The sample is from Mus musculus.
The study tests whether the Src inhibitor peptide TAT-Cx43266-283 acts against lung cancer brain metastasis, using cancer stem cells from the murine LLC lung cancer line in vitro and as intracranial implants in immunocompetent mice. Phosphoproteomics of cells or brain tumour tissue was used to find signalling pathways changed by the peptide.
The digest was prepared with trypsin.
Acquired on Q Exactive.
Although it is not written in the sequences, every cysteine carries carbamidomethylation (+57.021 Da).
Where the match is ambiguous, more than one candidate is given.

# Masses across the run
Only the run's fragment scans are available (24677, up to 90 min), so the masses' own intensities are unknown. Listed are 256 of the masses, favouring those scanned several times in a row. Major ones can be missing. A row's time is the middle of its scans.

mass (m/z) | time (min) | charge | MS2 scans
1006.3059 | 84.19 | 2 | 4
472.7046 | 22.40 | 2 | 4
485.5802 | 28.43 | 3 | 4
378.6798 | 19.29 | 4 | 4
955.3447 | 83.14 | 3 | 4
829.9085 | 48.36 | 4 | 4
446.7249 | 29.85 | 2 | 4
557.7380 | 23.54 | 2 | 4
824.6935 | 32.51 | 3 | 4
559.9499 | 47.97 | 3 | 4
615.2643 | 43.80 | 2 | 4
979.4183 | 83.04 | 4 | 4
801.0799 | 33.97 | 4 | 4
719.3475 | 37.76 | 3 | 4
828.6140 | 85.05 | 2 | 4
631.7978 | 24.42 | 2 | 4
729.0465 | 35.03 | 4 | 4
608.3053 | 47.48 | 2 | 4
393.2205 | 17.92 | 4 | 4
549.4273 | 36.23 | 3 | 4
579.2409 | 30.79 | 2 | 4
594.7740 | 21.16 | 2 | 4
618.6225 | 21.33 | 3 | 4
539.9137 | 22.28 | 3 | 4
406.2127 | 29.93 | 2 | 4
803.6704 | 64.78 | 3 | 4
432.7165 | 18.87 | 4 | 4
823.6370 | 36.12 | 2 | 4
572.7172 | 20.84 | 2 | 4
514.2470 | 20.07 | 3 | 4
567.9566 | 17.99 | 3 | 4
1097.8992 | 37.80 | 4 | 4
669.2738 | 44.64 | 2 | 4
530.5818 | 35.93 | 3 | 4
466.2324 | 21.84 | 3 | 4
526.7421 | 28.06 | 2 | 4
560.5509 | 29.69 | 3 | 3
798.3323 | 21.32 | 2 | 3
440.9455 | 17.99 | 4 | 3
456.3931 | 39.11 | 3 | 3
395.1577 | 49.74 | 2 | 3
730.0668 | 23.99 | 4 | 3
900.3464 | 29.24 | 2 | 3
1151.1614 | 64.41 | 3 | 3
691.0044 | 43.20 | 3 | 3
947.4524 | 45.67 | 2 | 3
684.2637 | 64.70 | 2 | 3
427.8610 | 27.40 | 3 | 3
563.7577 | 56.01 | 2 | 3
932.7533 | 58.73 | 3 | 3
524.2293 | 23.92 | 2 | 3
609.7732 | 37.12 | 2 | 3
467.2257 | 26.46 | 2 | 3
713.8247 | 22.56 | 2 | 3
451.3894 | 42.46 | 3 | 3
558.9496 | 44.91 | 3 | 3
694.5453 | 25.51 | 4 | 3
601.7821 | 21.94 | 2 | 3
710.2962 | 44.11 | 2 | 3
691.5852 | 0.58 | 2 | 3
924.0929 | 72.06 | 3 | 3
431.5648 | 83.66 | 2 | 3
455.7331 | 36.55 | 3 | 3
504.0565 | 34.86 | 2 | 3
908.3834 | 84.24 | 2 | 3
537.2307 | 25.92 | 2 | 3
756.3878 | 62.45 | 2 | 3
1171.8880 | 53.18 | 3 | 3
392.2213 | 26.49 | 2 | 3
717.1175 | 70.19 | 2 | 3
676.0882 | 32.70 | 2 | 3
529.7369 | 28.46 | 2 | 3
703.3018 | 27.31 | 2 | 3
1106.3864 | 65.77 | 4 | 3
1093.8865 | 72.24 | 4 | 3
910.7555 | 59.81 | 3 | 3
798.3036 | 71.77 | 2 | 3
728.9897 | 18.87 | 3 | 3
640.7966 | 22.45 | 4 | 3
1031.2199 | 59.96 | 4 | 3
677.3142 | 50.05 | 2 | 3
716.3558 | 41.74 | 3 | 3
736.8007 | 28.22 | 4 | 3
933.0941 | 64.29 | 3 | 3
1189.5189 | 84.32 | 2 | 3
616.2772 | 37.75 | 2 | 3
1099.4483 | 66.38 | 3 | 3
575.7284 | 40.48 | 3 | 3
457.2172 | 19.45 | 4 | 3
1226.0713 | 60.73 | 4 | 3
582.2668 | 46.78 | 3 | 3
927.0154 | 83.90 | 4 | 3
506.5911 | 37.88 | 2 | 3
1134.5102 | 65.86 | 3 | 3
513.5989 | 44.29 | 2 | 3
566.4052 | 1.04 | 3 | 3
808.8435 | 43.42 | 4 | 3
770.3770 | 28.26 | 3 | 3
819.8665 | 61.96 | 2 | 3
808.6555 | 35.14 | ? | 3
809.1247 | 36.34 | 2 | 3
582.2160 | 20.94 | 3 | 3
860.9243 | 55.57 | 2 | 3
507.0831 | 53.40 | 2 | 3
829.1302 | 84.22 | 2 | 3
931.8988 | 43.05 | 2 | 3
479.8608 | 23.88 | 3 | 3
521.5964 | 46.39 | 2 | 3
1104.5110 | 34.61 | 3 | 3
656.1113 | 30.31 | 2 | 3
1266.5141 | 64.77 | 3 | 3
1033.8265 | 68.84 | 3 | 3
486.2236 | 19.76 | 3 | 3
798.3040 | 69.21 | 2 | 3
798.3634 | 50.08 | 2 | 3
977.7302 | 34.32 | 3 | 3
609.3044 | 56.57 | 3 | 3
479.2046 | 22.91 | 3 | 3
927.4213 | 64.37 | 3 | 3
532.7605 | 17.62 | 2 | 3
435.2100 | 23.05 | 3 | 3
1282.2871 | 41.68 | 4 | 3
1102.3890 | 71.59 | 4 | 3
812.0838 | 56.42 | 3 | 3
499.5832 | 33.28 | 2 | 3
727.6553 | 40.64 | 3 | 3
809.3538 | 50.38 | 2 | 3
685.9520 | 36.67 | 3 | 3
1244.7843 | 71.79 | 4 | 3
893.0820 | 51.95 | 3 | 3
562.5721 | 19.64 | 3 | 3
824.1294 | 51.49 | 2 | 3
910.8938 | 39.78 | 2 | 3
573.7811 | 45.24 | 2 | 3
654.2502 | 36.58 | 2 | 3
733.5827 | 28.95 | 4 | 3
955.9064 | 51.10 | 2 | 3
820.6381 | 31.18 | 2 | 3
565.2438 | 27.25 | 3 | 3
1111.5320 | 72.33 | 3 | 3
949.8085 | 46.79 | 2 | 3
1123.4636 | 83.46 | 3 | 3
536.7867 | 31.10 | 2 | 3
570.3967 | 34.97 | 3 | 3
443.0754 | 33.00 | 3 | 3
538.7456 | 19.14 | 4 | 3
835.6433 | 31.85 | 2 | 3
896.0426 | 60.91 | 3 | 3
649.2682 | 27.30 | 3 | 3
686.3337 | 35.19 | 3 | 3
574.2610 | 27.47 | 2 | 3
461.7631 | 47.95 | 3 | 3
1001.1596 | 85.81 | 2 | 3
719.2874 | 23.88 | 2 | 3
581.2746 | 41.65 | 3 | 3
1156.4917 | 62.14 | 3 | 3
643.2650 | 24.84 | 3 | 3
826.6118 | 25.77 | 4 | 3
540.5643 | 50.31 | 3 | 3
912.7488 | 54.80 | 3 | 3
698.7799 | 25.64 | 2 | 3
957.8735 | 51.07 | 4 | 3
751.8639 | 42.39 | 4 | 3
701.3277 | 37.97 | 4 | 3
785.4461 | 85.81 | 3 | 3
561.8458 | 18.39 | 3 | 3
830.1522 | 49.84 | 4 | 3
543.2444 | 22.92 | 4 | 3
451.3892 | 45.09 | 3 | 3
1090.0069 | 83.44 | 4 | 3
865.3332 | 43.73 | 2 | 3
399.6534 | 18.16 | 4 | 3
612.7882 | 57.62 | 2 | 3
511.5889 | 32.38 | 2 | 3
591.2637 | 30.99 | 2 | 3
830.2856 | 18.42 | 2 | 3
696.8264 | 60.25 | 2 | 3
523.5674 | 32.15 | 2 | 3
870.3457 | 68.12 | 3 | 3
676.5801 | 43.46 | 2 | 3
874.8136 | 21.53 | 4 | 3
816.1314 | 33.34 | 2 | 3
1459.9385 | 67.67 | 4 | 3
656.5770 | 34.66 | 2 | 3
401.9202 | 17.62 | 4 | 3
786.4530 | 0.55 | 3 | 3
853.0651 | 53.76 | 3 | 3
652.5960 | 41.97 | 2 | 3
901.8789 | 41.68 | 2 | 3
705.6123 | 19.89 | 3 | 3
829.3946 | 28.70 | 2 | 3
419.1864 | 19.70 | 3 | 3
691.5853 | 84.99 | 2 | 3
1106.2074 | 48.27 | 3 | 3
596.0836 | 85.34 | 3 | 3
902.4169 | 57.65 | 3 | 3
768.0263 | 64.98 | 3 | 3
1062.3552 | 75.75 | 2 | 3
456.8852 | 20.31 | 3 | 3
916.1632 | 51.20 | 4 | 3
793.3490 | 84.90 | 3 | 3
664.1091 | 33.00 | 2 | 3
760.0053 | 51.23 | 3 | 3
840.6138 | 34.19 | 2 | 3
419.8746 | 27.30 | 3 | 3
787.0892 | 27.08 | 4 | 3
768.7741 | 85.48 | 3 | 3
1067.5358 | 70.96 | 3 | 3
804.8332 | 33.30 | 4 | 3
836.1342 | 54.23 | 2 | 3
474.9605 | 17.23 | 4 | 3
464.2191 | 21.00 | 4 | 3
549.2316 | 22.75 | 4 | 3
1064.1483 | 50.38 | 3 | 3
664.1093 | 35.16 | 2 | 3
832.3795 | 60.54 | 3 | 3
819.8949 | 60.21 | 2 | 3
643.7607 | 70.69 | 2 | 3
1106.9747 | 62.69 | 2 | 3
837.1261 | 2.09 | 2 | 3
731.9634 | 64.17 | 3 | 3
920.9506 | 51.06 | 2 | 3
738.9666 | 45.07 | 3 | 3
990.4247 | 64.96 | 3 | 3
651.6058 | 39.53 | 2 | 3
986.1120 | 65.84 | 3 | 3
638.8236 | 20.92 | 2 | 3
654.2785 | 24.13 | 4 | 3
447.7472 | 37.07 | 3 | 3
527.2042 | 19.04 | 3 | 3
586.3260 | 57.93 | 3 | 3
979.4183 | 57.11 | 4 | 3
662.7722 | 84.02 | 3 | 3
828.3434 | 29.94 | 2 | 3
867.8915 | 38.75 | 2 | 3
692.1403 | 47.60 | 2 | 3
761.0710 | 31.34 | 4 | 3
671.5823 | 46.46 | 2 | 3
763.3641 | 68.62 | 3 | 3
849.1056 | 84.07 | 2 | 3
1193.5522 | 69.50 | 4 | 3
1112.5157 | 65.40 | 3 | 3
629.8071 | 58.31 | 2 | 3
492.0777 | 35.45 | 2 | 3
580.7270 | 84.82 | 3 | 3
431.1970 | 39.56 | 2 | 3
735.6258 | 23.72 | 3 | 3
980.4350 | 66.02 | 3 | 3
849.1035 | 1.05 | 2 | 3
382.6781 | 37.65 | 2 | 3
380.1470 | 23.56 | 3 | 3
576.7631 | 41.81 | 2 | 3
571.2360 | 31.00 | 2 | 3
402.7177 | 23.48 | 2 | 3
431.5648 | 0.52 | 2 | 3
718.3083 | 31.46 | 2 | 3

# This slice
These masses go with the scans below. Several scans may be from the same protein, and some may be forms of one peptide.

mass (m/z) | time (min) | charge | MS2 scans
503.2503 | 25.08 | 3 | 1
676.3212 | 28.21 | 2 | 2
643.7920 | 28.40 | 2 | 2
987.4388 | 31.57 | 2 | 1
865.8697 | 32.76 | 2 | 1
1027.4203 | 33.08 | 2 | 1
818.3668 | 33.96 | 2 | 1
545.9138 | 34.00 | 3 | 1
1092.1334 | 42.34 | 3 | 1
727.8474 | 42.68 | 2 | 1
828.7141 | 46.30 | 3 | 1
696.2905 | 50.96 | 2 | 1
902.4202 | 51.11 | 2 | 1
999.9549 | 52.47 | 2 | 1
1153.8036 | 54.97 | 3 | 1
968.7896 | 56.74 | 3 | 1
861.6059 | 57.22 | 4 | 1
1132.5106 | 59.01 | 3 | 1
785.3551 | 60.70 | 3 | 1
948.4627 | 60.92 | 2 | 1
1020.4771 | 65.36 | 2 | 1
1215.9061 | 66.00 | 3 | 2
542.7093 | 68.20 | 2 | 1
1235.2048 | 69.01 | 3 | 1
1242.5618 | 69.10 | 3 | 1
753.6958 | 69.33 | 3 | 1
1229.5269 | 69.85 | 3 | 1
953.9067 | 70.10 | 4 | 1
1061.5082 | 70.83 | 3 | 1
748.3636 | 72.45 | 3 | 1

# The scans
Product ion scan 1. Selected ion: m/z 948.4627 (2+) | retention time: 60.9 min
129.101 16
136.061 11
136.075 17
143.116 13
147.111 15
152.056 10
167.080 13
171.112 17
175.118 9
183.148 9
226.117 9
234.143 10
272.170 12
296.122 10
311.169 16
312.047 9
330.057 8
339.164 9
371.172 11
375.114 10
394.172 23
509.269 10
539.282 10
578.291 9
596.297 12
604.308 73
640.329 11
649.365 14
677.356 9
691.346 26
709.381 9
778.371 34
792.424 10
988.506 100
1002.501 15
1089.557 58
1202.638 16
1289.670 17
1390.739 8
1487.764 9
Possible peptides:
1. GLAS[Phospho]PTSITPISSPLCSK (secure)
From: Supervillin (Svil, Q8K4L3)
Peak labels: 147.111 y(1) +K; 234.143 y(2) +S; 394.172 y(3) +C; 604.308 y(5) +PL; 691.346 y(6) +S; 778.371 y(7) +S; 988.506 y(9) +PI; 1089.557 y(10) +T; 1202.638 y(11) +I; 1289.670 y(12) +S; 1487.764 y(14) +PT; 171.112 b(2) +GL; 129.101 y(1)-H2O; 311.169 b(4)-H3PO4; 509.269 b(6)-H3PO4; 596.297 b(7)-H3PO4; 709.381 b(8)-H3PO4; 143.116 a(2); 371.172 internal PLC

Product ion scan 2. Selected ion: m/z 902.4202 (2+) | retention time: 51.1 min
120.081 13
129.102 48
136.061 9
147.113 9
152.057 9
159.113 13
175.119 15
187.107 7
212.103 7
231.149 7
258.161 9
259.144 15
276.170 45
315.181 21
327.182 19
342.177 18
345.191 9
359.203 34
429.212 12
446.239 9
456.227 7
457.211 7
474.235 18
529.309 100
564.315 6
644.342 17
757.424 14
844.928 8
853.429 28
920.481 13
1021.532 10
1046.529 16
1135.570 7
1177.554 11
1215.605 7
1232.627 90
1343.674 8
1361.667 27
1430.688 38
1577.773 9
Possible peptides:
1. KFS[Phospho]EPNTYIDGLPSR (secure)
From: Actin filament-associated protein 1-like 2 (Afap1l2, Q5DTU0)
Peak labels: 175.119 y(1) +R; 359.203 y(3) +PS; 529.309 y(5) +GL; 644.342 y(6) +D; 757.424 y(7) +I; 920.481 y(8) +Y; 1021.532 y(9) +T; 1135.570 y(10) +N; 1232.627 y(11) +P; 1361.667 y(12) +E; 276.170 b(2) +KF; 342.177 y(3)-NH3; 1215.605 y(11)-NH3; 1343.674 y(12)-H2O; 1430.688 y(13)-H3PO4; 1577.773 y(14)-H3PO4; 258.161 b(2)-H2O; 259.144 b(2)-NH3; 345.191 b(3)-H3PO4; 474.235 b(4)-H3PO4; 1177.554 b(10)-H3PO4; 853.429 precursor-H3PO4++; 212.103 internal PN; 120.081 imm. F

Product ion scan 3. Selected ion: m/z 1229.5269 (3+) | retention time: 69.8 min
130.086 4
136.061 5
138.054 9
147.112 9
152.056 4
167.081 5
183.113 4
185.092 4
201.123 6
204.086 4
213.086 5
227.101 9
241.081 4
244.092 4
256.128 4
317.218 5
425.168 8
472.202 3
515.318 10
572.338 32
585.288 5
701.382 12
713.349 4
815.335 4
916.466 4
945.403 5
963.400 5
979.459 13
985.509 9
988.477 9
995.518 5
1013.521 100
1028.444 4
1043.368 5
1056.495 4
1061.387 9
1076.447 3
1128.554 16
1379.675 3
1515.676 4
Possible peptides:
1. EVDPSTGELQSLQMPES[Phospho]EGPSS[Phospho]LDPSQEGPTGLK (outside chance)
2. EVDPSTGELQSLQMPES[Phospho]EGPS[Phospho]SLDPSQEGPTGLK (outside chance)
3. EVDPSTGELQSLQMPESEGPS[Phospho]S[Phospho]LDPSQEGPTGLK (outside chance)
4. EVDPSTGELQS[Phospho]LQMPESEGPSS[Phospho]LDPSQEGPTGLK (outside chance)
Same sequence; the site is what is uncertain.
From: Sequestosome-1 (Sqstm1, Q64337), if the peptide is right
Peak labels, assuming the first: 147.112 y(1) +K; 317.218 y(3) +GL; 515.318 y(5) +PT; 572.338 y(6) +G; 701.382 y(7) +E; 916.466 y(9) +SQ; 1013.521 y(10) +P; 1128.554 y(11) +D; 815.335 b(8); 1056.495 b(10) +LQ; 1515.676 b(14); 130.086 y(1)-NH3; 995.518 y(10)-H2O; 201.123 a(2); 167.081 internal PS-H2O; 185.092 internal PS; 213.086 internal DP; 227.101 internal PE; 256.128 internal GPT; 472.202 internal PSTGE; 585.288 internal PSTGEL

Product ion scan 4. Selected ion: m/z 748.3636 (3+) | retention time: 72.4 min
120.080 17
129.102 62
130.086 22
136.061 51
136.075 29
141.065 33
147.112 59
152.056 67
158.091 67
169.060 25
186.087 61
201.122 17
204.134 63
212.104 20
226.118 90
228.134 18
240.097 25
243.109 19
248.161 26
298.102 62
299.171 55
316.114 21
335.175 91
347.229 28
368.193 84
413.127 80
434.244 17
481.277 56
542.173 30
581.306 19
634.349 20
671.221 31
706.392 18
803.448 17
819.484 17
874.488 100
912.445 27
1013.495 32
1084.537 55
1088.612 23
Possible peptides:
1. NAIS[Phospho]LPQLNQATYDSLVMGK (secure)
From: CDC42 effector protein 1 (Cdc42ep1, A0A0R4J0S1)
Peak labels: 147.112 y(1) +K; 204.134 y(2) +G; 335.175 y(3) +M; 434.244 y(4) +V; 634.349 y(6) +SL; 912.445 y(8) +YD; 1013.495 y(9) +T; 1084.537 y(10) +A; 186.087 b(2) +NA; 299.171 b(3) +I; 129.102 y(1)-H2O; 130.086 y(1)-NH3; 169.060 b(2)-NH3; 368.193 b(4)-H3PO4; 481.277 b(5)-H3PO4; 706.392 b(7)-H3PO4; 819.484 b(8)-H3PO4; 158.091 a(2); 201.122 internal SL; 226.118 internal PQ; 228.134 internal LN; 243.109 internal NQ; 581.306 internal PQLNQ; 136.075 imm. Y

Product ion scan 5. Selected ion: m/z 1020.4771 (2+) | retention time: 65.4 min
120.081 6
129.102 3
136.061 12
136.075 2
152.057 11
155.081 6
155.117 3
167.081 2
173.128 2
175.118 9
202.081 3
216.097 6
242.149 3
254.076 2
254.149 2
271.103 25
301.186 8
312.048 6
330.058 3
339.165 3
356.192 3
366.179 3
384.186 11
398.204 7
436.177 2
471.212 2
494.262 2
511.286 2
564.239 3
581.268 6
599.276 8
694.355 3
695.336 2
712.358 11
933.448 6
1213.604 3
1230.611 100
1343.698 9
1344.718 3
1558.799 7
Possible peptides:
1. SNS[Phospho]ISQIPSLEEMQQLR (favoured)
2. S[Phospho]NSISQIPSLEEMQQLR (outside chance)
3. SNSIS[Phospho]QIPSLEEMQQLR (outside chance)
Same sequence; the site is what is uncertain.
From: TGF-beta-activated kinase 1 and MAP3K7-binding protein 2 (Tab2, Q99K90)
Peak labels, assuming the first: 175.118 y(1) +R; 933.448 y(7); 1230.611 y(10) +PSL; 1343.698 y(11) +I; 1558.799 y(13) +SQ; 202.081 b(2) +SN; 1213.604 y(10)-NH3; 271.103 b(3)-H3PO4; 384.186 b(4)-H3PO4; 471.212 b(5)-H3PO4; 599.276 b(6)-H3PO4; 712.358 b(7)-H3PO4; 216.097 internal SQ; 242.149 internal QI

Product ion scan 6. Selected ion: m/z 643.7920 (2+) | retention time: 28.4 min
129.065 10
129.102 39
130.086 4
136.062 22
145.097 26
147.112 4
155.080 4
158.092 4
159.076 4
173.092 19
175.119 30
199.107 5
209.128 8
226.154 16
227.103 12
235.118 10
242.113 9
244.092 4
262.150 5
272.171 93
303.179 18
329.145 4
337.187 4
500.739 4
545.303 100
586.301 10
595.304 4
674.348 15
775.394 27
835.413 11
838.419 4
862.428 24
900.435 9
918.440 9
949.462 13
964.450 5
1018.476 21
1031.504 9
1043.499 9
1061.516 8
Possible peptides:
1. KPEASSFST[Phospho]PR (uncertain)
2. KPEAS[Phospho]SFSTPR (outside chance)
3. KPEASS[Phospho]FSTPR (outside chance)
4. KPEASSFS[Phospho]TPR (outside chance)
Same sequence; the site is what is uncertain.
From: Ribosomal L1 domain-containing protein 1 (Rsl1d1, Q8BVY0)
Peak labels, assuming the first: 175.119 y(1) +R; 272.171 y(2) +P; 226.154 b(2) +KP; 158.092 y(1)-NH3; 209.128 b(2)-NH3; 337.187 b(3)-H2O

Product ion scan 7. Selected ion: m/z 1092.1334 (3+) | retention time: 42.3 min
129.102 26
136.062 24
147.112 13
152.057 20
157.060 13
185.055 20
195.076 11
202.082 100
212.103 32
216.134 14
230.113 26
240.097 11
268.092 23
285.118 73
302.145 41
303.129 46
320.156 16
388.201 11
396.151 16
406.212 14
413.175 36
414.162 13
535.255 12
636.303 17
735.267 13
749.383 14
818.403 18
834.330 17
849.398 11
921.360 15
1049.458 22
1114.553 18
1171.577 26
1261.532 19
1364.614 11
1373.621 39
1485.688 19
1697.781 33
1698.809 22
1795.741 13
Possible peptides:
1. SNTQPSSCSSEVSKPDGAGEGPAQS[Phospho]LTEQMK (probable)
From: Sequestosome-1 (Sqstm1, Q64337)
Peak labels: 147.112 y(1) +K; 406.212 y(3) +QM; 535.255 y(4) +E; 636.303 y(5) +T; 749.383 y(6) +L; 1795.741 y(17); 202.082 b(2) +SN; 303.129 b(3) +T; 129.102 y(1)-H2O; 388.201 y(3)-H2O; 818.403 y(7)-H3PO4; 1114.553 y(10)-H3PO4; 1171.577 y(11)-H3PO4; 1485.688 y(15)-H3PO4; 1697.781 y(17)-H3PO4; 849.398 y(17)-H3PO4++; 1373.621 y(27)-H3PO4++; 185.055 b(2)-NH3; 285.118 b(3)-H2O; 413.175 b(4)-H2O; 414.162 b(4)-NH3; 212.103 internal TQ-H2O; 216.134 internal SK; 230.113 internal TQ

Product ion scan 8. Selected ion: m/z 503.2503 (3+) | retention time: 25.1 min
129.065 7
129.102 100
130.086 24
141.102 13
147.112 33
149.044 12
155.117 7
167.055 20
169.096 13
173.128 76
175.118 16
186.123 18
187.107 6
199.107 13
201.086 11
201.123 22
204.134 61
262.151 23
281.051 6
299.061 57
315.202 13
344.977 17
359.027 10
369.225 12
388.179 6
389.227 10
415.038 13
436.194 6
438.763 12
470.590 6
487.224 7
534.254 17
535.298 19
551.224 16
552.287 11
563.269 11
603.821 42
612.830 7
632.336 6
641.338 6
Possible peptides:
1. RS[Phospho]RPLNAVSQDGK (probable)
From: Y-box-binding protein 3 (Ybx3, Q9JKB3)
Peak labels: 147.112 y(1) +K; 204.134 y(2) +G; 534.254 y(5) +SQD; 129.102 y(1)-H2O; 130.086 y(1)-NH3; 186.123 y(2)-H2O; 187.107 y(2)-NH3; 389.227 b(7)-H3PO4++; 438.763 b(8)-H3PO4++; 603.821 b(11)-H3PO4++; 632.336 b(12)-H3PO4++; 470.590 precursor-H3PO4+++

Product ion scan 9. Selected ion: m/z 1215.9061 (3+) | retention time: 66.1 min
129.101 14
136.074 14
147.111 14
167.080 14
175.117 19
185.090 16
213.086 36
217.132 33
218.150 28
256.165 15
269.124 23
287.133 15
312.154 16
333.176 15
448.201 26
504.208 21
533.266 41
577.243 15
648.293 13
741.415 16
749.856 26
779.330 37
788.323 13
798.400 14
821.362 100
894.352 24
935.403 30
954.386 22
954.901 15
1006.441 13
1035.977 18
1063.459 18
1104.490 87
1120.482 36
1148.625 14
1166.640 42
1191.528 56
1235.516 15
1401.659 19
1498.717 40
Possible peptides:
1. LAALKDEPQTVPDVPSFGDS[Phospho]PPLSPIDMDTQER (uncertain)
2. LAALKDEPQTVPDVPS[Phospho]FGDSPPLSPIDMDTQER (outside chance)
Same sequence; the site is what is uncertain.
From: Transcription factor JunD (Jund, P15066)
Peak labels, assuming the first: 175.117 y(1) +R; 533.266 y(4) +TQE; 648.293 y(5) +D; 779.330 y(6) +M; 894.352 y(7) +D; 1104.490 y(9) +PI; 1191.528 y(10) +S; 1401.659 y(12) +PL; 1498.717 y(13) +P; 749.856 y(13)++; 256.165 b(3) +LAA; 741.415 b(7); 1166.640 b(11); 287.133 y(2)-NH3; 1035.977 y(19)-H3PO4++; 1148.625 b(11)-H2O; 167.080 internal PS-H2O; 185.090 internal PS; 213.086 internal PD; 312.154 internal VPD; 504.208 internal PSFGD

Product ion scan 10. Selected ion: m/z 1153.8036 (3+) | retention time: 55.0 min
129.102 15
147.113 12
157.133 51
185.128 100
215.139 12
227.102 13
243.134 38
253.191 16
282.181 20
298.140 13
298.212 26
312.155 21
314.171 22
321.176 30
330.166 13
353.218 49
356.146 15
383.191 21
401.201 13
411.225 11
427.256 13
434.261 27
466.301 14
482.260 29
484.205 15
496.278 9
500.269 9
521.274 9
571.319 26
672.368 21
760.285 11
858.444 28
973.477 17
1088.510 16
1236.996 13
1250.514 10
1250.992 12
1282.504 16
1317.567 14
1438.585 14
Possible peptides:
1. IALESVGQPEEQM[Oxidation]ESGNCS[Phospho]GGDDDWTHLSSK (uncertain)
2. IALESVGQPEEQM[Oxidation]ES[Phospho]GNCSGGDDDWTHLSSK (uncertain)
Same sequence; the site is what is uncertain.
From: Sequestosome-1 (Sqstm1, Q64337)
Peak labels, assuming the first: 147.113 y(1) +K; 321.176 y(3) +SS; 434.261 y(4) +L; 571.319 y(5) +H; 672.368 y(6) +T; 858.444 y(7) +W; 973.477 y(8) +D; 1088.510 y(9) +D; 1317.567 y(12) +GGD; 185.128 b(2) +IA; 298.212 b(3) +L; 427.256 b(4) +E; 129.102 y(1)-H2O; 1282.504 y(23)-H3PO4++; 496.278 b(5)-H2O; 157.133 a(2); 215.139 internal LE-CO; 227.102 internal PE; 243.134 internal LE; 312.155 internal LES-H2O; 314.171 internal ALE; 330.166 internal LES; 356.146 internal PEE; 401.201 internal ALES; 484.205 internal QPEE; 760.285 internal PEEQM[Oxidation]E

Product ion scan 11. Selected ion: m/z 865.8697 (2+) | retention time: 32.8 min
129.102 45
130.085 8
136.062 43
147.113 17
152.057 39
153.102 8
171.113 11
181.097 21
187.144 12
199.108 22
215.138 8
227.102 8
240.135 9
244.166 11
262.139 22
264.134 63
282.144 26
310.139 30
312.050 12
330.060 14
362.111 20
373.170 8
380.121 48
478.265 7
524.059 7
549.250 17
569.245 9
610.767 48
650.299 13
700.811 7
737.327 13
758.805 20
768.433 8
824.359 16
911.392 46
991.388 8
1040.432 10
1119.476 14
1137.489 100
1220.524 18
Possible peptides:
1. LTPTT[Phospho]PESSSTGTEDK (secure)
From: Sequestosome-1 (Sqstm1, Q64337)
Peak labels: 147.113 y(1) +K; 262.139 y(2) +D; 549.250 y(5) +GTE; 650.299 y(6) +T; 737.327 y(7) +S; 824.359 y(8) +S; 911.392 y(9) +S; 1040.432 y(10) +E; 1137.489 y(11) +P; 569.245 y(11)++; 758.805 y(14)++ +PTT[Phospho]; 215.138 b(2) +LT; 129.102 y(1)-H2O; 130.085 y(1)-NH3; 373.170 y(3)-H2O; 1119.476 y(11)-H2O; 1220.524 y(12)-H3PO4; 610.767 y(12)-H3PO4++; 187.144 a(2); 171.113 internal TP-CO; 181.097 internal TP-H2O; 199.108 internal TP; 227.102 internal PE; 362.111 internal PTT[Phospho]-H2O; 380.121 internal PTT[Phospho]

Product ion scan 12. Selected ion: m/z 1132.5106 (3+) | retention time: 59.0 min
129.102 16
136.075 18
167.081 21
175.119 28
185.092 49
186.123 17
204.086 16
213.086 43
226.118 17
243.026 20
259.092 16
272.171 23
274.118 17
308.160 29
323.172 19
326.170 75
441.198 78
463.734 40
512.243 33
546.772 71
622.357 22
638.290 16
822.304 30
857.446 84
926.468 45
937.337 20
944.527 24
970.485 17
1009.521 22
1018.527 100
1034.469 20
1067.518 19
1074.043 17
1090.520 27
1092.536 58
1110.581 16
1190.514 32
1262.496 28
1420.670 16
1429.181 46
Possible peptides:
1. DPLDPSECGYQPPGAPPGLGSIPS[Phospho]PSCGPRPR (probable)
From: Ribonuclease P protein subunit p25-like protein (Rpp25l, Q99JH1)
Peak labels: 175.119 y(1) +R; 272.171 y(2) +P; 926.468 y(8); 463.734 y(8)++; 1190.514 y(10) +PS[Phospho]; 1067.518 y(21)++; 213.086 b(2) +DP; 326.170 b(3) +L; 441.198 b(4) +D; 1262.496 b(11); 1092.536 y(10)-H3PO4; 546.772 y(10)-H3PO4++; 857.446 y(17)-H3PO4++; 1018.527 y(21)-H3PO4++; 1429.181 y(28)-H3PO4++; 308.160 b(3)-H2O; 185.092 a(2); 226.118 internal QP; 323.172 internal QPP; 136.075 imm. Y

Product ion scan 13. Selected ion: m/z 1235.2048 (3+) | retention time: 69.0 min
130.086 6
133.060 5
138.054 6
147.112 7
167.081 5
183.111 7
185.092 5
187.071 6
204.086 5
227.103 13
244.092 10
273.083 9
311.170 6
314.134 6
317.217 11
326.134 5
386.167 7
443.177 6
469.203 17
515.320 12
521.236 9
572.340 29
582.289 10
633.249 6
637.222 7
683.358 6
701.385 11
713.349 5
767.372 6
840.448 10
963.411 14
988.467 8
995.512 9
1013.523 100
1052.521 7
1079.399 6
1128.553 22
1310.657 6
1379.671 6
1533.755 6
Possible peptides:
1. EVDPS[Phospho]TGELQSLQM[Oxidation]PESEGPSS[Phospho]LDPSQEGPTGLK isolated at M+1 (outside chance)
2. EVDPSTGELQS[Phospho]LQM[Oxidation]PESEGPSS[Phospho]LDPSQEGPTGLK isolated at M+1 (outside chance)
3. EVDPST[Phospho]GELQSLQM[Oxidation]PESEGPSS[Phospho]LDPSQEGPTGLK isolated at M+1 (outside chance)
4. EVDPSTGELQSLQM[Oxidation]PES[Phospho]EGPSS[Phospho]LDPSQEGPTGLK isolated at M+1 (outside chance)
Same sequence; the site is what is uncertain.
From: Sequestosome-1 (Sqstm1, Q64337), if the peptide is right
Peak labels, assuming the first: 147.112 y(1) +K; 317.217 y(3) +GL; 515.320 y(5) +PT; 572.340 y(6) +G; 701.385 y(7) +E; 1013.523 y(10) +PSQ; 1128.553 y(11) +D; 130.086 y(1)-NH3; 995.512 y(10)-H2O; 1310.657 y(13)-H3PO4; 326.134 b(3)-H2O; 167.081 internal PS-H2O; 185.092 internal PS; 187.071 internal GE; 227.103 internal PE; 314.134 internal PES; 443.177 internal PESE

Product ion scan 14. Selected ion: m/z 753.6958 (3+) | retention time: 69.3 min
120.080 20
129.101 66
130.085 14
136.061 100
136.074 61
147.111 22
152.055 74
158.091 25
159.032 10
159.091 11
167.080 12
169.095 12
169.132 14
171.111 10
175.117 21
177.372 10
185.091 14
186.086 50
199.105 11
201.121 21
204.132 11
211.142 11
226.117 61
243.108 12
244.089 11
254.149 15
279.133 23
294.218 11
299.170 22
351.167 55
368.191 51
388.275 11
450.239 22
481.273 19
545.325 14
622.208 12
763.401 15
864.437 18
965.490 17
Against scan 4, the neutral mass is about 16.00 Da heavier. Recurring here: scan 4's b(2), b(3), y(1) and y(2). Shifted by that mass: scan 4's y(3) to 351.167, y(4) to 450.239.
Possible peptides:
1. NAISLPQLNQATYDS[Phospho]LVM[Oxidation]GK (uncertain)
2. NAISLPQLNQAT[Phospho]YDSLVM[Oxidation]GK (outside chance)
3. NAIS[Phospho]LPQLNQATYDSLVM[Oxidation]GK (outside chance)
Same sequence; the site is what is uncertain.
From: CDC42 effector protein 1 (Cdc42ep1, A0A0R4J0S1)
Peak labels, assuming the first: 147.111 y(1) +K; 204.132 y(2) +G; 351.167 y(3) +M[Oxidation]; 450.239 y(4) +V; 186.086 b(2) +NA; 299.170 b(3) +I; 129.101 y(1)-H2O; 130.085 y(1)-NH3; 368.191 b(4)-H2O; 481.273 b(5)-H2O; 158.091 a(2); 136.074 imm. Y

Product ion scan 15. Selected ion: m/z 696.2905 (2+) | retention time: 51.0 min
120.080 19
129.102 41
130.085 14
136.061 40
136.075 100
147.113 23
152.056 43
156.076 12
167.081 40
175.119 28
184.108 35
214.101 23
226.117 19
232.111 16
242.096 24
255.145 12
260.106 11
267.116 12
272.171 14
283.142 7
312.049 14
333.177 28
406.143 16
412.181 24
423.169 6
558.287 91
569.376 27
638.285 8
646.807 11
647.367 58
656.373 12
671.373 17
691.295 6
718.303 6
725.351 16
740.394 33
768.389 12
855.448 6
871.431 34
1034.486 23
Possible peptides:
1. QMYMS[Phospho]LPQGEK (secure)
From: Glutamine synthetase (Glul, P15105)
Peak labels: 147.113 y(1) +K; 333.177 y(3) +GE; 558.287 y(5) +PQ; 671.373 y(6) +L; 260.106 b(2) +QM; 423.169 b(3) +Y; 129.102 y(1)-H2O; 130.085 y(1)-NH3; 740.394 y(7)-H3PO4; 871.431 y(8)-H3PO4; 242.096 b(2)-H2O; 406.143 b(3)-NH3; 232.111 a(2); 226.117 internal PQ; 283.142 internal PQG; 412.181 internal PQGE; 136.075 imm. Y

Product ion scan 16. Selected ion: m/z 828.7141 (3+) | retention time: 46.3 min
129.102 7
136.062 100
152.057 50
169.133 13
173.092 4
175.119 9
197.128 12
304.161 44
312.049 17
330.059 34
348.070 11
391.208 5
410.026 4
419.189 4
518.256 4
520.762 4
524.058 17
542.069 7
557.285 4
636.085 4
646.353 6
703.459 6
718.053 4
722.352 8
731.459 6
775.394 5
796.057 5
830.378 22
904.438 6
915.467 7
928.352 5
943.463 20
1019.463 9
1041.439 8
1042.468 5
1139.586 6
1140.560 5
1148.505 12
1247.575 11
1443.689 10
Possible peptides:
1. ARYPS[Phospho]GSEIPVVEDEEKVDER (favoured)
2. ARYPSGS[Phospho]EIPVVEDEEKVDER (outside chance)
Same sequence; the site is what is uncertain.
From: a variant or close relative of Supervillin (Svil, Q8K4L3)
Peak labels, assuming the first: 175.119 y(1) +R; 304.161 y(2) +E; 419.189 y(3) +D; 518.256 y(4) +V; 646.353 y(5) +K; 775.394 y(6) +E; 904.438 y(7) +E; 1019.463 y(8) +D; 1148.505 y(9) +E; 1247.575 y(10) +V; 1443.689 y(12) +PV; 722.352 y(12)++; 391.208 b(3) +ARY; 928.352 b(8); 1041.439 b(9) +I; 557.285 b(5)-H3PO4; 830.378 b(8)-H3PO4; 943.463 b(9)-H3PO4; 520.762 b(10)-H3PO4++; 1139.586 b(11)-H3PO4; 796.057 precursor-H3PO4+++; 169.133 internal PV-CO; 197.128 internal PV

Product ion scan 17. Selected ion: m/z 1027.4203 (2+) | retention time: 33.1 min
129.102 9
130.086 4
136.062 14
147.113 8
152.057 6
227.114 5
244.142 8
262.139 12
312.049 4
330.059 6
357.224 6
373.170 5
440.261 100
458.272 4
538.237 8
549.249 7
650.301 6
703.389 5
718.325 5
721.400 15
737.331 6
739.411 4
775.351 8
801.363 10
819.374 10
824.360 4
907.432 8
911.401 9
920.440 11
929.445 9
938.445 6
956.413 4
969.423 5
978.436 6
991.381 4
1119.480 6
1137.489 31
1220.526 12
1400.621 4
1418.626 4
Compared with scan 11, this peptide measures about 323.10 Da heavier. The peaks in common include that scan's y(1), y(2), y(5), y(6), y(7), y(8), y(9) and y(11). Moved by the same mass: that scan's b(2) to 538.237 (b(4) here).
Possible peptides:
1. SRLT[Phospho]PTT[Phospho]PESSSTGTEDK (favoured)
2. SRLT[Phospho]PT[Phospho]TPESSSTGTEDK (outside chance)
Same sequence; the site is what is uncertain.
From: Sequestosome-1 (Sqstm1, Q64337)
Peak labels, assuming the first: 147.113 y(1) +K; 262.139 y(2) +D; 549.249 y(5) +GTE; 650.301 y(6) +T; 737.331 y(7) +S; 824.360 y(8) +S; 911.401 y(9) +S; 1137.489 y(11) +PE; 244.142 b(2) +SR; 357.224 b(3) +L; 538.237 b(4) +T[Phospho]; 129.102 y(1)-H2O; 130.086 y(1)-NH3; 373.170 y(3)-H2O; 1119.480 y(11)-H2O; 1220.526 y(12)-H3PO4; 1418.626 y(14)-H3PO4; 227.114 b(2)-NH3; 440.261 b(4)-H3PO4; 718.325 b(6)-H2O; 819.374 b(7)-H3PO4; 978.436 precursor-H3PO4++

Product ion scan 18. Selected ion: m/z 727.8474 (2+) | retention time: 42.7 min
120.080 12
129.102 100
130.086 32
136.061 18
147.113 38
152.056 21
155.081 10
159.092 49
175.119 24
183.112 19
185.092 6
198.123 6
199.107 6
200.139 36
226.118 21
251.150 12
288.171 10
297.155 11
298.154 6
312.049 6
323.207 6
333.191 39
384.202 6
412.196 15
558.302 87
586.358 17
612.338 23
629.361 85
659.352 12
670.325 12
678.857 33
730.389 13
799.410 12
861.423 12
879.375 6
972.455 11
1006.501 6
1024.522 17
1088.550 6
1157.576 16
Possible peptides:
1. KAS[Phospho]VQMATPGAWK (secure)
From: Supervillin (Svil, Q8K4L3)
Peak labels: 147.113 y(1) +K; 333.191 y(2) +W; 558.302 y(5) +PGA; 659.352 y(6) +T; 730.389 y(7) +A; 861.423 y(8) +M; 1088.550 y(10) +VQ; 200.139 b(2) +KA; 129.102 y(1)-H2O; 130.086 y(1)-NH3; 972.455 y(9)-NH3; 1157.576 y(11)-H3PO4; 183.112 b(2)-NH3; 799.410 b(8)-H3PO4; 879.375 b(8)-H2O; 1024.522 b(11)-H3PO4; 678.857 precursor-H3PO4++; 155.081 internal PG; 199.107 internal TP; 226.118 internal PGA; 412.196 internal PGAW; 159.092 imm. W

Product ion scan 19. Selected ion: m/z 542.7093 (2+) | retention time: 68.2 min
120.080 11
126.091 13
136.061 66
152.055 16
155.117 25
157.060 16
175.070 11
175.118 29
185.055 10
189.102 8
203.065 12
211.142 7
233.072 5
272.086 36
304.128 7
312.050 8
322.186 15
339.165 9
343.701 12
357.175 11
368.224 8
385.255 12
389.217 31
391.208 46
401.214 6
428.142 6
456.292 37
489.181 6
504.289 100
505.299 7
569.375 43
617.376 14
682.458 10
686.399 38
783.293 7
Possible peptides:
1. SDS[Phospho]LLS[Phospho]FR (favoured)
2. S[Phospho]DSLLS[Phospho]FR (outside chance)
Same sequence; the site is what is uncertain.
From: CDC42 effector protein 1 (Cdc42ep1, A0A0R4J0S1)
Peak labels, assuming the first: 175.118 y(1) +R; 322.186 y(2) +F; 489.181 y(3) +S[Phospho]; 203.065 b(2) +SD; 391.208 y(3)-H3PO4; 504.289 y(4)-H3PO4; 617.376 y(5)-H3PO4; 185.055 b(2)-H2O; 272.086 b(3)-H3PO4; 175.070 a(2); 120.080 imm. F

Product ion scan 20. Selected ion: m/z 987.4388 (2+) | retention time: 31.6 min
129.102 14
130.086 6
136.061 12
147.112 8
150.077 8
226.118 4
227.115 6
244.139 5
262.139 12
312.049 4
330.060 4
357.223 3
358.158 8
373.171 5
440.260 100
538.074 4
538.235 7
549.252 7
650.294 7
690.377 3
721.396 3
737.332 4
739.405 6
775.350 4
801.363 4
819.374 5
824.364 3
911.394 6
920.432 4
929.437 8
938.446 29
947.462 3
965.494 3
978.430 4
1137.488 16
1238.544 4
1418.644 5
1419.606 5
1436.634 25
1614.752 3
Compared with scan 11, this peptide measures about 243.14 Da heavier. The peaks in common include that scan's y(1), y(2), y(5), y(6), y(7), y(8), y(9) and y(11).
Possible peptides:
1. SRLT[Phospho]PTTPESSSTGTEDK (secure)
From: Sequestosome-1 (Sqstm1, Q64337)
Peak labels: 147.112 y(1) +K; 262.139 y(2) +D; 549.252 y(5) +GTE; 650.294 y(6) +T; 737.332 y(7) +S; 824.364 y(8) +S; 911.394 y(9) +S; 1137.488 y(11) +PE; 1238.544 y(12) +T; 1436.634 y(14) +PT; 244.139 b(2) +SR; 357.223 b(3) +L; 538.235 b(4) +T[Phospho]; 129.102 y(1)-H2O; 130.086 y(1)-NH3; 373.171 y(3)-H2O; 1418.644 y(14)-H2O; 1419.606 y(14)-NH3; 227.115 b(2)-NH3; 440.260 b(4)-H3PO4; 739.405 b(7)-H3PO4; 819.374 b(7)-H2O; 965.494 b(9)-H3PO4; 1614.752 b(16)-H3PO4; 938.446 precursor-H3PO4++; 978.430 precursor-H2O++

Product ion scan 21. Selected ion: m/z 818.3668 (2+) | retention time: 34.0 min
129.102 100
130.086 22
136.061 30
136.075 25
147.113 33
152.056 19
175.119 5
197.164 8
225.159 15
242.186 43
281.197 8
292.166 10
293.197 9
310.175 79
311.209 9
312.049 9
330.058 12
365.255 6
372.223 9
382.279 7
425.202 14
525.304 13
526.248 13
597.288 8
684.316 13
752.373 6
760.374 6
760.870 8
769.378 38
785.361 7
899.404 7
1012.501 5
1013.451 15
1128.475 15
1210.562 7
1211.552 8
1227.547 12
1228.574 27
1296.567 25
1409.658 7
Possible peptides:
1. KLS[Phospho]VDNNTSATDYK (secure)
From: Supervillin (Svil, Q8K4L3)
Peak labels: 147.113 y(1) +K; 310.175 y(2) +Y; 425.202 y(3) +D; 526.248 y(4) +T; 597.288 y(5) +A; 684.316 y(6) +S; 785.361 y(7) +T; 899.404 y(8) +N; 1013.451 y(9) +N; 1128.475 y(10) +D; 1227.547 y(11) +V; 242.186 b(2) +KL; 129.102 y(1)-H2O; 130.086 y(1)-NH3; 292.166 y(2)-H2O; 1296.567 y(12)-H3PO4; 1409.658 y(13)-H3PO4; 225.159 b(2)-NH3; 311.209 b(3)-H3PO4; 525.304 b(5)-H3PO4; 1012.501 b(10)-H3PO4; 1228.574 b(12)-H3PO4; 769.378 precursor-H3PO4++; 136.075 imm. Y

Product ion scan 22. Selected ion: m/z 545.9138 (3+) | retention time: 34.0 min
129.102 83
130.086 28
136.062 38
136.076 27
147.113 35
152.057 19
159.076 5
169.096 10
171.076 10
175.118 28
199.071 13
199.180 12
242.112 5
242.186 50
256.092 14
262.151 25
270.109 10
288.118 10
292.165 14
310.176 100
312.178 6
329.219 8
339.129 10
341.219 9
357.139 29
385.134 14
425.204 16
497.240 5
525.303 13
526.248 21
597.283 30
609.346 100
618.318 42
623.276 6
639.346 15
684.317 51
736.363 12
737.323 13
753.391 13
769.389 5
Same neutral mass as scan 21, in a different charge state and at about the same time. Shared peaks include scan 21's b(2), y(1), y(2), y(3), y(4), y(5) and y(6).
Possible peptides:
1. KLS[Phospho]VDNNTSATDYK (secure)
From: Supervillin (Svil, Q8K4L3)
Peak labels: 147.113 y(1) +K; 310.176 y(2) +Y; 425.204 y(3) +D; 526.248 y(4) +T; 597.283 y(5) +A; 684.317 y(6) +S; 242.186 b(2) +KL; 623.276 b(5) +S[Phospho]VD; 737.323 b(6) +N; 129.102 y(1)-H2O; 130.086 y(1)-NH3; 292.165 y(2)-H2O; 525.303 b(5)-H3PO4; 639.346 b(6)-H3PO4; 753.391 b(7)-H3PO4; 159.076 internal SA; 270.109 internal ATD-H2O; 288.118 internal ATD; 136.076 imm. Y

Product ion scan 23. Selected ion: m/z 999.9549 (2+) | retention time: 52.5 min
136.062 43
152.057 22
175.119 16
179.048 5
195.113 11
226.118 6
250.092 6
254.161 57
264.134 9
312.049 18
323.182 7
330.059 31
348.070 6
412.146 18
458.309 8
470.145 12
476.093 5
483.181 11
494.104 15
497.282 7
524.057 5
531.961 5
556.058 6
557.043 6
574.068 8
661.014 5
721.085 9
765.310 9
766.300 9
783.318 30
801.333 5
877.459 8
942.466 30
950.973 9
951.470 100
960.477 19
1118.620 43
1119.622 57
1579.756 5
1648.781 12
Possible peptides:
1. RPS[Phospho]ANCDPYAVTEAIVR (probable)
From: Glutamine synthetase (Glul, P15105)
Peak labels: 175.119 y(1) +R; 458.309 y(4) +AIV; 1118.620 y(10); 254.161 b(2) +RP; 323.182 b(3)-H3PO4; 783.318 b(7)-H3PO4; 950.973 precursor-H3PO4++; 1119.622 y(10) M+1

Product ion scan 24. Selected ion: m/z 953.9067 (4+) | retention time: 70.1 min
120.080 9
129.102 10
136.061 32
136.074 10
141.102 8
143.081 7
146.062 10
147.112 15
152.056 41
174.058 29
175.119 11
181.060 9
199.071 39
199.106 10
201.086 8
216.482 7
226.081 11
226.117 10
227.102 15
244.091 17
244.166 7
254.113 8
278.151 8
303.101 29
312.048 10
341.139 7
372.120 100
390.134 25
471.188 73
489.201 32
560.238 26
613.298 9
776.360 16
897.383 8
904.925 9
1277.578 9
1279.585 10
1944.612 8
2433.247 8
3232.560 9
Possible peptides:
1. [Acetyl]-MESVAAESS[Phospho]PALENEHFQETPESNNSVYTSFMK (uncertain)
2. [Acetyl]-MESVAAESSPALENEHFQET[Phospho]PESNNSVYTSFMK (outside chance)
3. [Acetyl]-MESVAAES[Phospho]SPALENEHFQETPESNNSVYTSFMK (outside chance)
Same sequence; the site is what is uncertain.
From: 5'-AMP-activated protein kinase subunit gamma-1 (Prkag1, O54950)
Peak labels, assuming the first: 147.112 y(1) +K; 278.151 y(2) +M; 613.298 y(5) +TSF; 776.360 y(6) +Y; 1277.578 y(11); 174.058 b(1) +[Acetyl]-M; 303.101 b(2) +E; 390.134 b(3) +S; 489.201 b(4) +V; 560.238 b(5) +A; 129.102 y(1)-H2O; 372.120 b(3)-H2O; 471.188 b(4)-H2O; 146.062 a(1); 143.081 internal AA; 199.106 internal TP; 201.086 internal AE; 226.081 internal EN-H2O; 227.102 internal PE; 244.091 internal EN; 120.080 imm. F; 136.074 imm. Y

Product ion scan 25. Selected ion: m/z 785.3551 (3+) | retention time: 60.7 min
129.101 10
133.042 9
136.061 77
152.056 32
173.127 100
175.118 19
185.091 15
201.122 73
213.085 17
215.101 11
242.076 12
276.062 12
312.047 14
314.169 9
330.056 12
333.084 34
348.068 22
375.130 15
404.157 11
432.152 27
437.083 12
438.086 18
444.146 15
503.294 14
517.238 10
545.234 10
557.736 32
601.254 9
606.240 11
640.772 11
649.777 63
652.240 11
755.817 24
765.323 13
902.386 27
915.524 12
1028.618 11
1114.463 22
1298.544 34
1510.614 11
Possible peptides:
1. SLVGCDVLPDPSPDHLY[Phospho]SFR (secure)
From: Actin filament-associated protein 1-like 2 (Afap1l2, Q5DTU0)
Peak labels: 175.118 y(1) +R; 652.240 y(4) +Y[Phospho]SF; 765.323 y(5) +L; 902.386 y(6) +H; 1114.463 y(8) +PD; 557.736 y(8)++; 601.254 y(9)++ +S; 1298.544 y(10) +P; 649.777 y(10)++; 1510.614 y(12) +PD; 755.817 y(12)++; 201.122 b(2) +SL; 517.238 b(5) +VGC; 640.772 y(10)-H2O++; 173.127 a(2); 185.091 internal PS; 213.085 internal PD; 215.101 internal DV; 276.062 internal CD; 333.084 internal GCD; 375.130 internal CDV; 432.152 internal VGCD; 133.042 imm. C(cam)

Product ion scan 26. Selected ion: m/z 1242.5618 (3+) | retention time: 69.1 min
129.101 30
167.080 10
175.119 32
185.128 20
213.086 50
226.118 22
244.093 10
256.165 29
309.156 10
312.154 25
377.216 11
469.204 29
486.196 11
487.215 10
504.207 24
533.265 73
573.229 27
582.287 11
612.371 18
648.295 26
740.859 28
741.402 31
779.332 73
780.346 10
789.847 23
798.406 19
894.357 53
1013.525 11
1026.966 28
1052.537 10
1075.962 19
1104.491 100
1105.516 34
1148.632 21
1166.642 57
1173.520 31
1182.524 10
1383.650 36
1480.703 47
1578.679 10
Possible peptides:
1. LAALKDEPQTVPDVPSFGDS[Phospho]PPLS[Phospho]PIDMDTQER (uncertain)
2. LAALKDEPQTVPDVPS[Phospho]FGDSPPLS[Phospho]PIDMDTQER (outside chance)
Same sequence; the site is what is uncertain.
From: Transcription factor JunD (Jund, P15066)
Peak labels, assuming the first: 175.119 y(1) +R; 533.265 y(4) +TQE; 648.295 y(5) +D; 779.332 y(6) +M; 894.357 y(7) +D; 1104.491 y(9) +PI; 1578.679 y(13); 789.847 y(13)++; 185.128 b(2) +LA; 256.165 b(3) +A; 612.371 b(6) +LKD; 741.402 b(7) +E; 1166.642 b(11); 1173.520 y(10)-H3PO4; 1383.650 y(12)-H3PO4; 1480.703 y(13)-H3PO4; 740.859 y(13)-H3PO4++; 1075.962 y(19)-H3PO4++; 1148.632 b(11)-H2O; 213.086 internal PD; 226.118 internal PQ; 312.154 internal VPD; 504.207 internal PSFGD

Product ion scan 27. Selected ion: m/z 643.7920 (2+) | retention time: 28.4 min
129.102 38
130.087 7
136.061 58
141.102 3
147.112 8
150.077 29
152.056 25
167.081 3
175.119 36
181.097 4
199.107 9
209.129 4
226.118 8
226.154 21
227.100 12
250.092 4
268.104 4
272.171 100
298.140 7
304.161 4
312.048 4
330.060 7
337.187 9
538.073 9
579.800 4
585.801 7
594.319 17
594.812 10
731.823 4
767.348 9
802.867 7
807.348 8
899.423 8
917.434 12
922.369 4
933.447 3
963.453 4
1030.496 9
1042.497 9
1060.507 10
Possible peptides:
1. KPEASSFST[Phospho]PR (uncertain)
2. KPEAS[Phospho]SFSTPR (outside chance)
3. KPEASS[Phospho]FSTPR (outside chance)
4. KPEASSFS[Phospho]TPR (outside chance)
Same sequence; the site is what is uncertain.
From: Ribosomal L1 domain-containing protein 1 (Rsl1d1, Q8BVY0)
Peak labels, assuming the first: 175.119 y(1) +R; 272.171 y(2) +P; 226.154 b(2) +KP; 963.453 y(9)-H3PO4; 1060.507 y(10)-H3PO4; 209.129 b(2)-NH3; 337.187 b(3)-H2O; 917.434 b(9)-H3PO4; 594.812 precursor-H3PO4++; 298.140 internal PEA

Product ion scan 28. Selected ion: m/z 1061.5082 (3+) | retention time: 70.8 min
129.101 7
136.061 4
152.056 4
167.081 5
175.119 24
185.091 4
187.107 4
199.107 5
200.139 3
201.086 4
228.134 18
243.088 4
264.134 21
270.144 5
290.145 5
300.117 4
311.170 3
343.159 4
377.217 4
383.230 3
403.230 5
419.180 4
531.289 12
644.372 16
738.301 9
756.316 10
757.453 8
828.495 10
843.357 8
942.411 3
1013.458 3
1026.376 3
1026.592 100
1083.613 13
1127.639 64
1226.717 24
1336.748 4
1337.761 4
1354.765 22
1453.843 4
Possible peptides:
1. GSASES[Phospho]PSASVAEATTTDVQVTPTALLQLDR (uncertain)
2. GSAS[Phospho]ESPSASVAEATTTDVQVTPTALLQLDR (outside chance)
3. GS[Phospho]ASESPSASVAEATTTDVQVTPTALLQLDR (outside chance)
4. GSASESPS[Phospho]ASVAEATTTDVQVTPTALLQLDR (outside chance)
Same sequence; the site is what is uncertain.
From: Ribosomal L1 domain-containing protein 1 (Rsl1d1, Q8BVY0)
Peak labels, assuming the first: 175.119 y(1) +R; 290.145 y(2) +D; 403.230 y(3) +L; 531.289 y(4) +Q; 644.372 y(5) +L; 757.453 y(6) +L; 828.495 y(7) +A; 1026.592 y(9) +PT; 1127.639 y(10) +T; 1226.717 y(11) +V; 1354.765 y(12) +Q; 1453.843 y(13) +V; 1336.748 y(12)-H2O; 756.316 b(9)-H3PO4; 843.357 b(10)-H3PO4; 942.411 b(11)-H3PO4; 1013.458 b(12)-H3PO4; 167.081 internal PS-H2O; 185.091 internal PS; 187.107 internal SV; 199.107 internal TP; 200.139 internal VQ-CO; 201.086 internal AE; 228.134 internal VQ; 270.144 internal PTA; 343.159 internal DVQ; 383.230 internal PTAL; 419.180 internal TTTD; 1337.761 y(12)-H2O M+1

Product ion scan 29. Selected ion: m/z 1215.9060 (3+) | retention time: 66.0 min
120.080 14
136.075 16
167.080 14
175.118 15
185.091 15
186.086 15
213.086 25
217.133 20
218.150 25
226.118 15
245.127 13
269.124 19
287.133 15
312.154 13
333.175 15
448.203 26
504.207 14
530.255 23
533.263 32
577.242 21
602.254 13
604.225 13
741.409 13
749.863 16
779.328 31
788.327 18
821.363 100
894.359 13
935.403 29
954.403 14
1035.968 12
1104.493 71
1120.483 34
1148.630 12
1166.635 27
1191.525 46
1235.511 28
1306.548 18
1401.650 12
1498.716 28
Possible peptides:
1. LAALKDEPQTVPDVPSFGDS[Phospho]PPLSPIDMDTQER (favoured)
2. LAALKDEPQTVPDVPS[Phospho]FGDSPPLSPIDMDTQER (outside chance)
Same sequence; the site is what is uncertain.
From: Transcription factor JunD (Jund, P15066)
Peak labels, assuming the first: 175.118 y(1) +R; 533.263 y(4) +TQE; 779.328 y(6) +MD; 894.359 y(7) +D; 1104.493 y(9) +PI; 1191.525 y(10) +S; 1401.650 y(12) +PL; 1498.716 y(13) +P; 749.863 y(13)++; 741.409 b(7); 1166.635 b(11); 287.133 y(2)-NH3; 1035.968 y(19)-H3PO4++; 1148.630 b(11)-H2O; 312.154 internal VPD; 504.207 internal PSFGD; 120.080 imm. F

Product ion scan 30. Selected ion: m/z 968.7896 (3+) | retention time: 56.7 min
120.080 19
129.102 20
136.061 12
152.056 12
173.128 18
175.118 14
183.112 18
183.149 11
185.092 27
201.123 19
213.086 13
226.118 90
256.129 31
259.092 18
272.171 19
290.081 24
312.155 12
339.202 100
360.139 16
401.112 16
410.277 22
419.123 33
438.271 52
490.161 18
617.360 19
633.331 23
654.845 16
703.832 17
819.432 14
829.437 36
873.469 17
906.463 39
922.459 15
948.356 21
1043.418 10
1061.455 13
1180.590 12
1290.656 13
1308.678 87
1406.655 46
Possible peptides:
1. VTEECEEAIPQLVPIGET[Phospho]PDKENVK (probable)
From: Ribosomal L1 domain-containing protein 1 (Rsl1d1, Q8BVY0)
Peak labels: 617.360 y(5); 829.437 y(7) +PD; 1406.655 y(12); 703.832 y(12)++; 922.459 y(16)++; 201.123 b(2) +VT; 948.356 b(8); 1061.455 b(9) +I; 129.102 y(1)-H2O; 1308.678 y(12)-H3PO4; 654.845 y(12)-H3PO4++; 873.469 y(16)-H3PO4++; 183.112 b(2)-H2O; 312.155 b(3)-H2O; 1043.418 b(9)-H2O; 173.128 a(2); 339.202 internal IPQ; 360.139 internal TEE; 401.112 internal EEC-H2O; 419.123 internal EEC; 438.271 internal PQLV; 490.161 internal CEEA

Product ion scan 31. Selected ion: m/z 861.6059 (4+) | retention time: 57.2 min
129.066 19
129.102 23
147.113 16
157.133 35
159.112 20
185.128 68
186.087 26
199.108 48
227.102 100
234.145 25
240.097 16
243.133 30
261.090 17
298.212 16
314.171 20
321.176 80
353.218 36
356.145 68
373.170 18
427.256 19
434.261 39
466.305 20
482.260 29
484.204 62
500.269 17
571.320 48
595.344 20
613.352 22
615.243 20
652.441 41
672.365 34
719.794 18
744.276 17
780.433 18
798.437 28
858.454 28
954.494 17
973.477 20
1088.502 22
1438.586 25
Possible peptides:
1. IALESVGQPEEQMES[Phospho]GNCSGGDDDWTHLSSK (uncertain)
2. IALESVGQPEEQMESGNCS[Phospho]GGDDDWTHLSSK (uncertain)
Same sequence; the site is what is uncertain.
From: Sequestosome-1 (Sqstm1, Q64337)
Peak labels, assuming the first: 147.113 y(1) +K; 234.145 y(2) +S; 321.176 y(3) +S; 434.261 y(4) +L; 571.320 y(5) +H; 672.365 y(6) +T; 858.454 y(7) +W; 973.477 y(8) +D; 1088.502 y(9) +D; 185.128 b(2) +IA; 298.212 b(3) +L; 427.256 b(4) +E; 613.352 b(6) +SV; 798.437 b(8) +GQ; 129.102 y(1)-H2O; 595.344 b(6)-H2O; 780.433 b(8)-H2O; 157.133 a(2); 186.087 internal GQ; 199.108 internal PE-CO; 227.102 internal PE; 243.133 internal LE; 261.090 internal ME; 314.171 internal ALE; 356.145 internal PEE; 373.170 internal ESVG; 484.204 internal QPEE; 615.243 internal PEEQM

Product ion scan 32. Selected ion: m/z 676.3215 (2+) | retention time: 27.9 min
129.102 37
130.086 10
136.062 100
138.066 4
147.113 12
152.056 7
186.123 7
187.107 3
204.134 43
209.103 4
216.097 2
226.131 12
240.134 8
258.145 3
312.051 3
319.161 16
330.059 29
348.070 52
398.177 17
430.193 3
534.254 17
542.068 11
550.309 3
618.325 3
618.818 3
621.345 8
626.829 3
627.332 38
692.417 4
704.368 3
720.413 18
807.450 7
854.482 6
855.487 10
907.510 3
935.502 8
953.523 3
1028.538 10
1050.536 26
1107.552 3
Possible peptides:
1. S[Phospho]RPLNAVSQDGK (secure)
From: Y-box-binding protein 3 (Ybx3, Q9JKB3)
Peak labels: 147.113 y(1) +K; 204.134 y(2) +G; 319.161 y(3) +D; 1028.538 y(10); 129.102 y(1)-H2O; 130.086 y(1)-NH3; 186.123 y(2)-H2O; 187.107 y(2)-NH3; 430.193 y(4)-NH3; 226.131 b(2)-H3PO4; 550.309 b(5)-H3PO4; 621.345 b(6)-H3PO4; 720.413 b(7)-H3PO4; 807.450 b(8)-H3PO4; 935.502 b(9)-H3PO4; 1050.536 b(10)-H3PO4; 1107.552 b(11)-H3PO4; 627.332 precursor-H3PO4++; 216.097 internal SQ; 240.134 internal AVS-H2O; 258.145 internal AVS

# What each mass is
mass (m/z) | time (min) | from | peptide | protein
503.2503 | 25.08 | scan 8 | RS[Phospho]RPLNAVSQDGK | Ybx3
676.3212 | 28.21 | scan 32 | S[Phospho]RPLNAVSQDGK | Ybx3
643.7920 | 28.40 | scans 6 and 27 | KPEASSFST[Phospho]PR (site uncertain) | Rsl1d1
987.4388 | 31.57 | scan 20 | SRLT[Phospho]PTTPESSSTGTEDK | Sqstm1
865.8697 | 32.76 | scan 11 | LTPTT[Phospho]PESSSTGTEDK | Sqstm1
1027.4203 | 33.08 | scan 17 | SRLT[Phospho]PTT[Phospho]PESSSTGTEDK (site uncertain) | Sqstm1
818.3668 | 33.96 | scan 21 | KLS[Phospho]VDNNTSATDYK | Svil
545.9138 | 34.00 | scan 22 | KLS[Phospho]VDNNTSATDYK | Svil
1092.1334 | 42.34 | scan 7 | SNTQPSSCSSEVSKPDGAGEGPAQS[Phospho]LTEQMK | Sqstm1
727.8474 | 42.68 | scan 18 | KAS[Phospho]VQMATPGAWK | Svil
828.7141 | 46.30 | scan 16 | ARYPS[Phospho]GSEIPVVEDEEKVDER (site uncertain) | a variant or close relative of Svil
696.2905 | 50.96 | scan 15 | QMYMS[Phospho]LPQGEK | Glul
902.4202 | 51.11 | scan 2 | KFS[Phospho]EPNTYIDGLPSR | Afap1l2
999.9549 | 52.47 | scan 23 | RPS[Phospho]ANCDPYAVTEAIVR | Glul
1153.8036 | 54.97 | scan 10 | IALESVGQPEEQM[Oxidation]ESGNCS[Phospho]GGDDDWTHLSSK (site uncertain) | Sqstm1
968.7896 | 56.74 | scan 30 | VTEECEEAIPQLVPIGET[Phospho]PDKENVK | Rsl1d1
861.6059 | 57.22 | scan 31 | IALESVGQPEEQMES[Phospho]GNCSGGDDDWTHLSSK (site uncertain) | Sqstm1
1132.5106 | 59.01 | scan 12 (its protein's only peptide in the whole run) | DPLDPSECGYQPPGAPPGLGSIPS[Phospho]PSCGPRPR | Rpp25l (rests on one peptide)
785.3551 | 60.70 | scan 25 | SLVGCDVLPDPSPDHLY[Phospho]SFR | Afap1l2
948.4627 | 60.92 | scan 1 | GLAS[Phospho]PTSITPISSPLCSK | Svil
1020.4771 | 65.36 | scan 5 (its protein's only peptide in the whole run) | SNS[Phospho]ISQIPSLEEMQQLR (site uncertain) | Tab2 (rests on one peptide)
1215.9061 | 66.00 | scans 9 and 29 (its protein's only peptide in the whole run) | LAALKDEPQTVPDVPSFGDS[Phospho]PPLSPIDMDTQER (site uncertain) | Jund (rests on one peptide)
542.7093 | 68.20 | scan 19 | SDS[Phospho]LLS[Phospho]FR (site uncertain) | Cdc42ep1
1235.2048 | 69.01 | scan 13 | EVDPS[Phospho]TGELQSLQM[Oxidation]PESEGPSS[Phospho]LDPSQEGPTGLK isolated at M+1 (only a guess) | Sqstm1, if the peptide is right
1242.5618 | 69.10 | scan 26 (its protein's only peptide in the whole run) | LAALKDEPQTVPDVPSFGDS[Phospho]PPLS[Phospho]PIDMDTQER (site uncertain) | Jund (rests on one peptide)
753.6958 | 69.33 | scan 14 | NAISLPQLNQATYDS[Phospho]LVM[Oxidation]GK (site uncertain) | Cdc42ep1
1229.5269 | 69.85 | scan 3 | EVDPSTGELQSLQMPES[Phospho]EGPSS[Phospho]LDPSQEGPTGLK (only a guess) | Sqstm1, if the peptide is right
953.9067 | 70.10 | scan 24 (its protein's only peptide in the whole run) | [Acetyl]-MESVAAESS[Phospho]PALENEHFQETPESNNSVYTSFMK (site uncertain) | Prkag1 (rests on one peptide)
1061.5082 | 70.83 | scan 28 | GSASES[Phospho]PSASVAEATTTDVQVTPTALLQLDR (site uncertain) | Rsl1d1
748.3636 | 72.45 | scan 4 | NAIS[Phospho]LPQLNQATYDSLVMGK | Cdc42ep1

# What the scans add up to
- Scans 1, 16, 18, 21 and 22: 4 peptides of Supervillin (Svil, Q8K4L3) or of its close relatives.
- Scans 2 and 25: 2 peptides of Actin filament-associated protein 1-like 2 (Afap1l2, Q5DTU0). These scans cover residues 397-416 and 482-496 of its 825 residues.
- Scans 4, 14 and 19: 2 peptides of CDC42 effector protein 1 (Cdc42ep1, A0A0R4J0S1). These scans cover residues 118-137 and 205-212 of its 409 residues.
- Scans 6, 27, 28 and 30: 3 peptides of Ribosomal L1 domain-containing protein 1 (Rsl1d1, Q8BVY0). These scans cover residues 3-33, 343-367 and 421-431 of its 452 residues.
- Scans 7, 10, 11, 17, 20 and 31: 4 peptides of Sequestosome-1 (Sqstm1, Q64337). These scans cover residues 266-314 and 316-346 of its 442 residues. Scans 3 and 13 may belong here too.
- Scans 8 and 32: 2 peptides of Y-box-binding protein 3 (Ybx3, Q9JKB3). These scans cover residues 327-339 of its 361 residues.
- Scans 15 and 23: 2 peptides of Glutamine synthetase (Glul, P15105). These scans cover residues 15-25 and 341-357 of its 373 residues.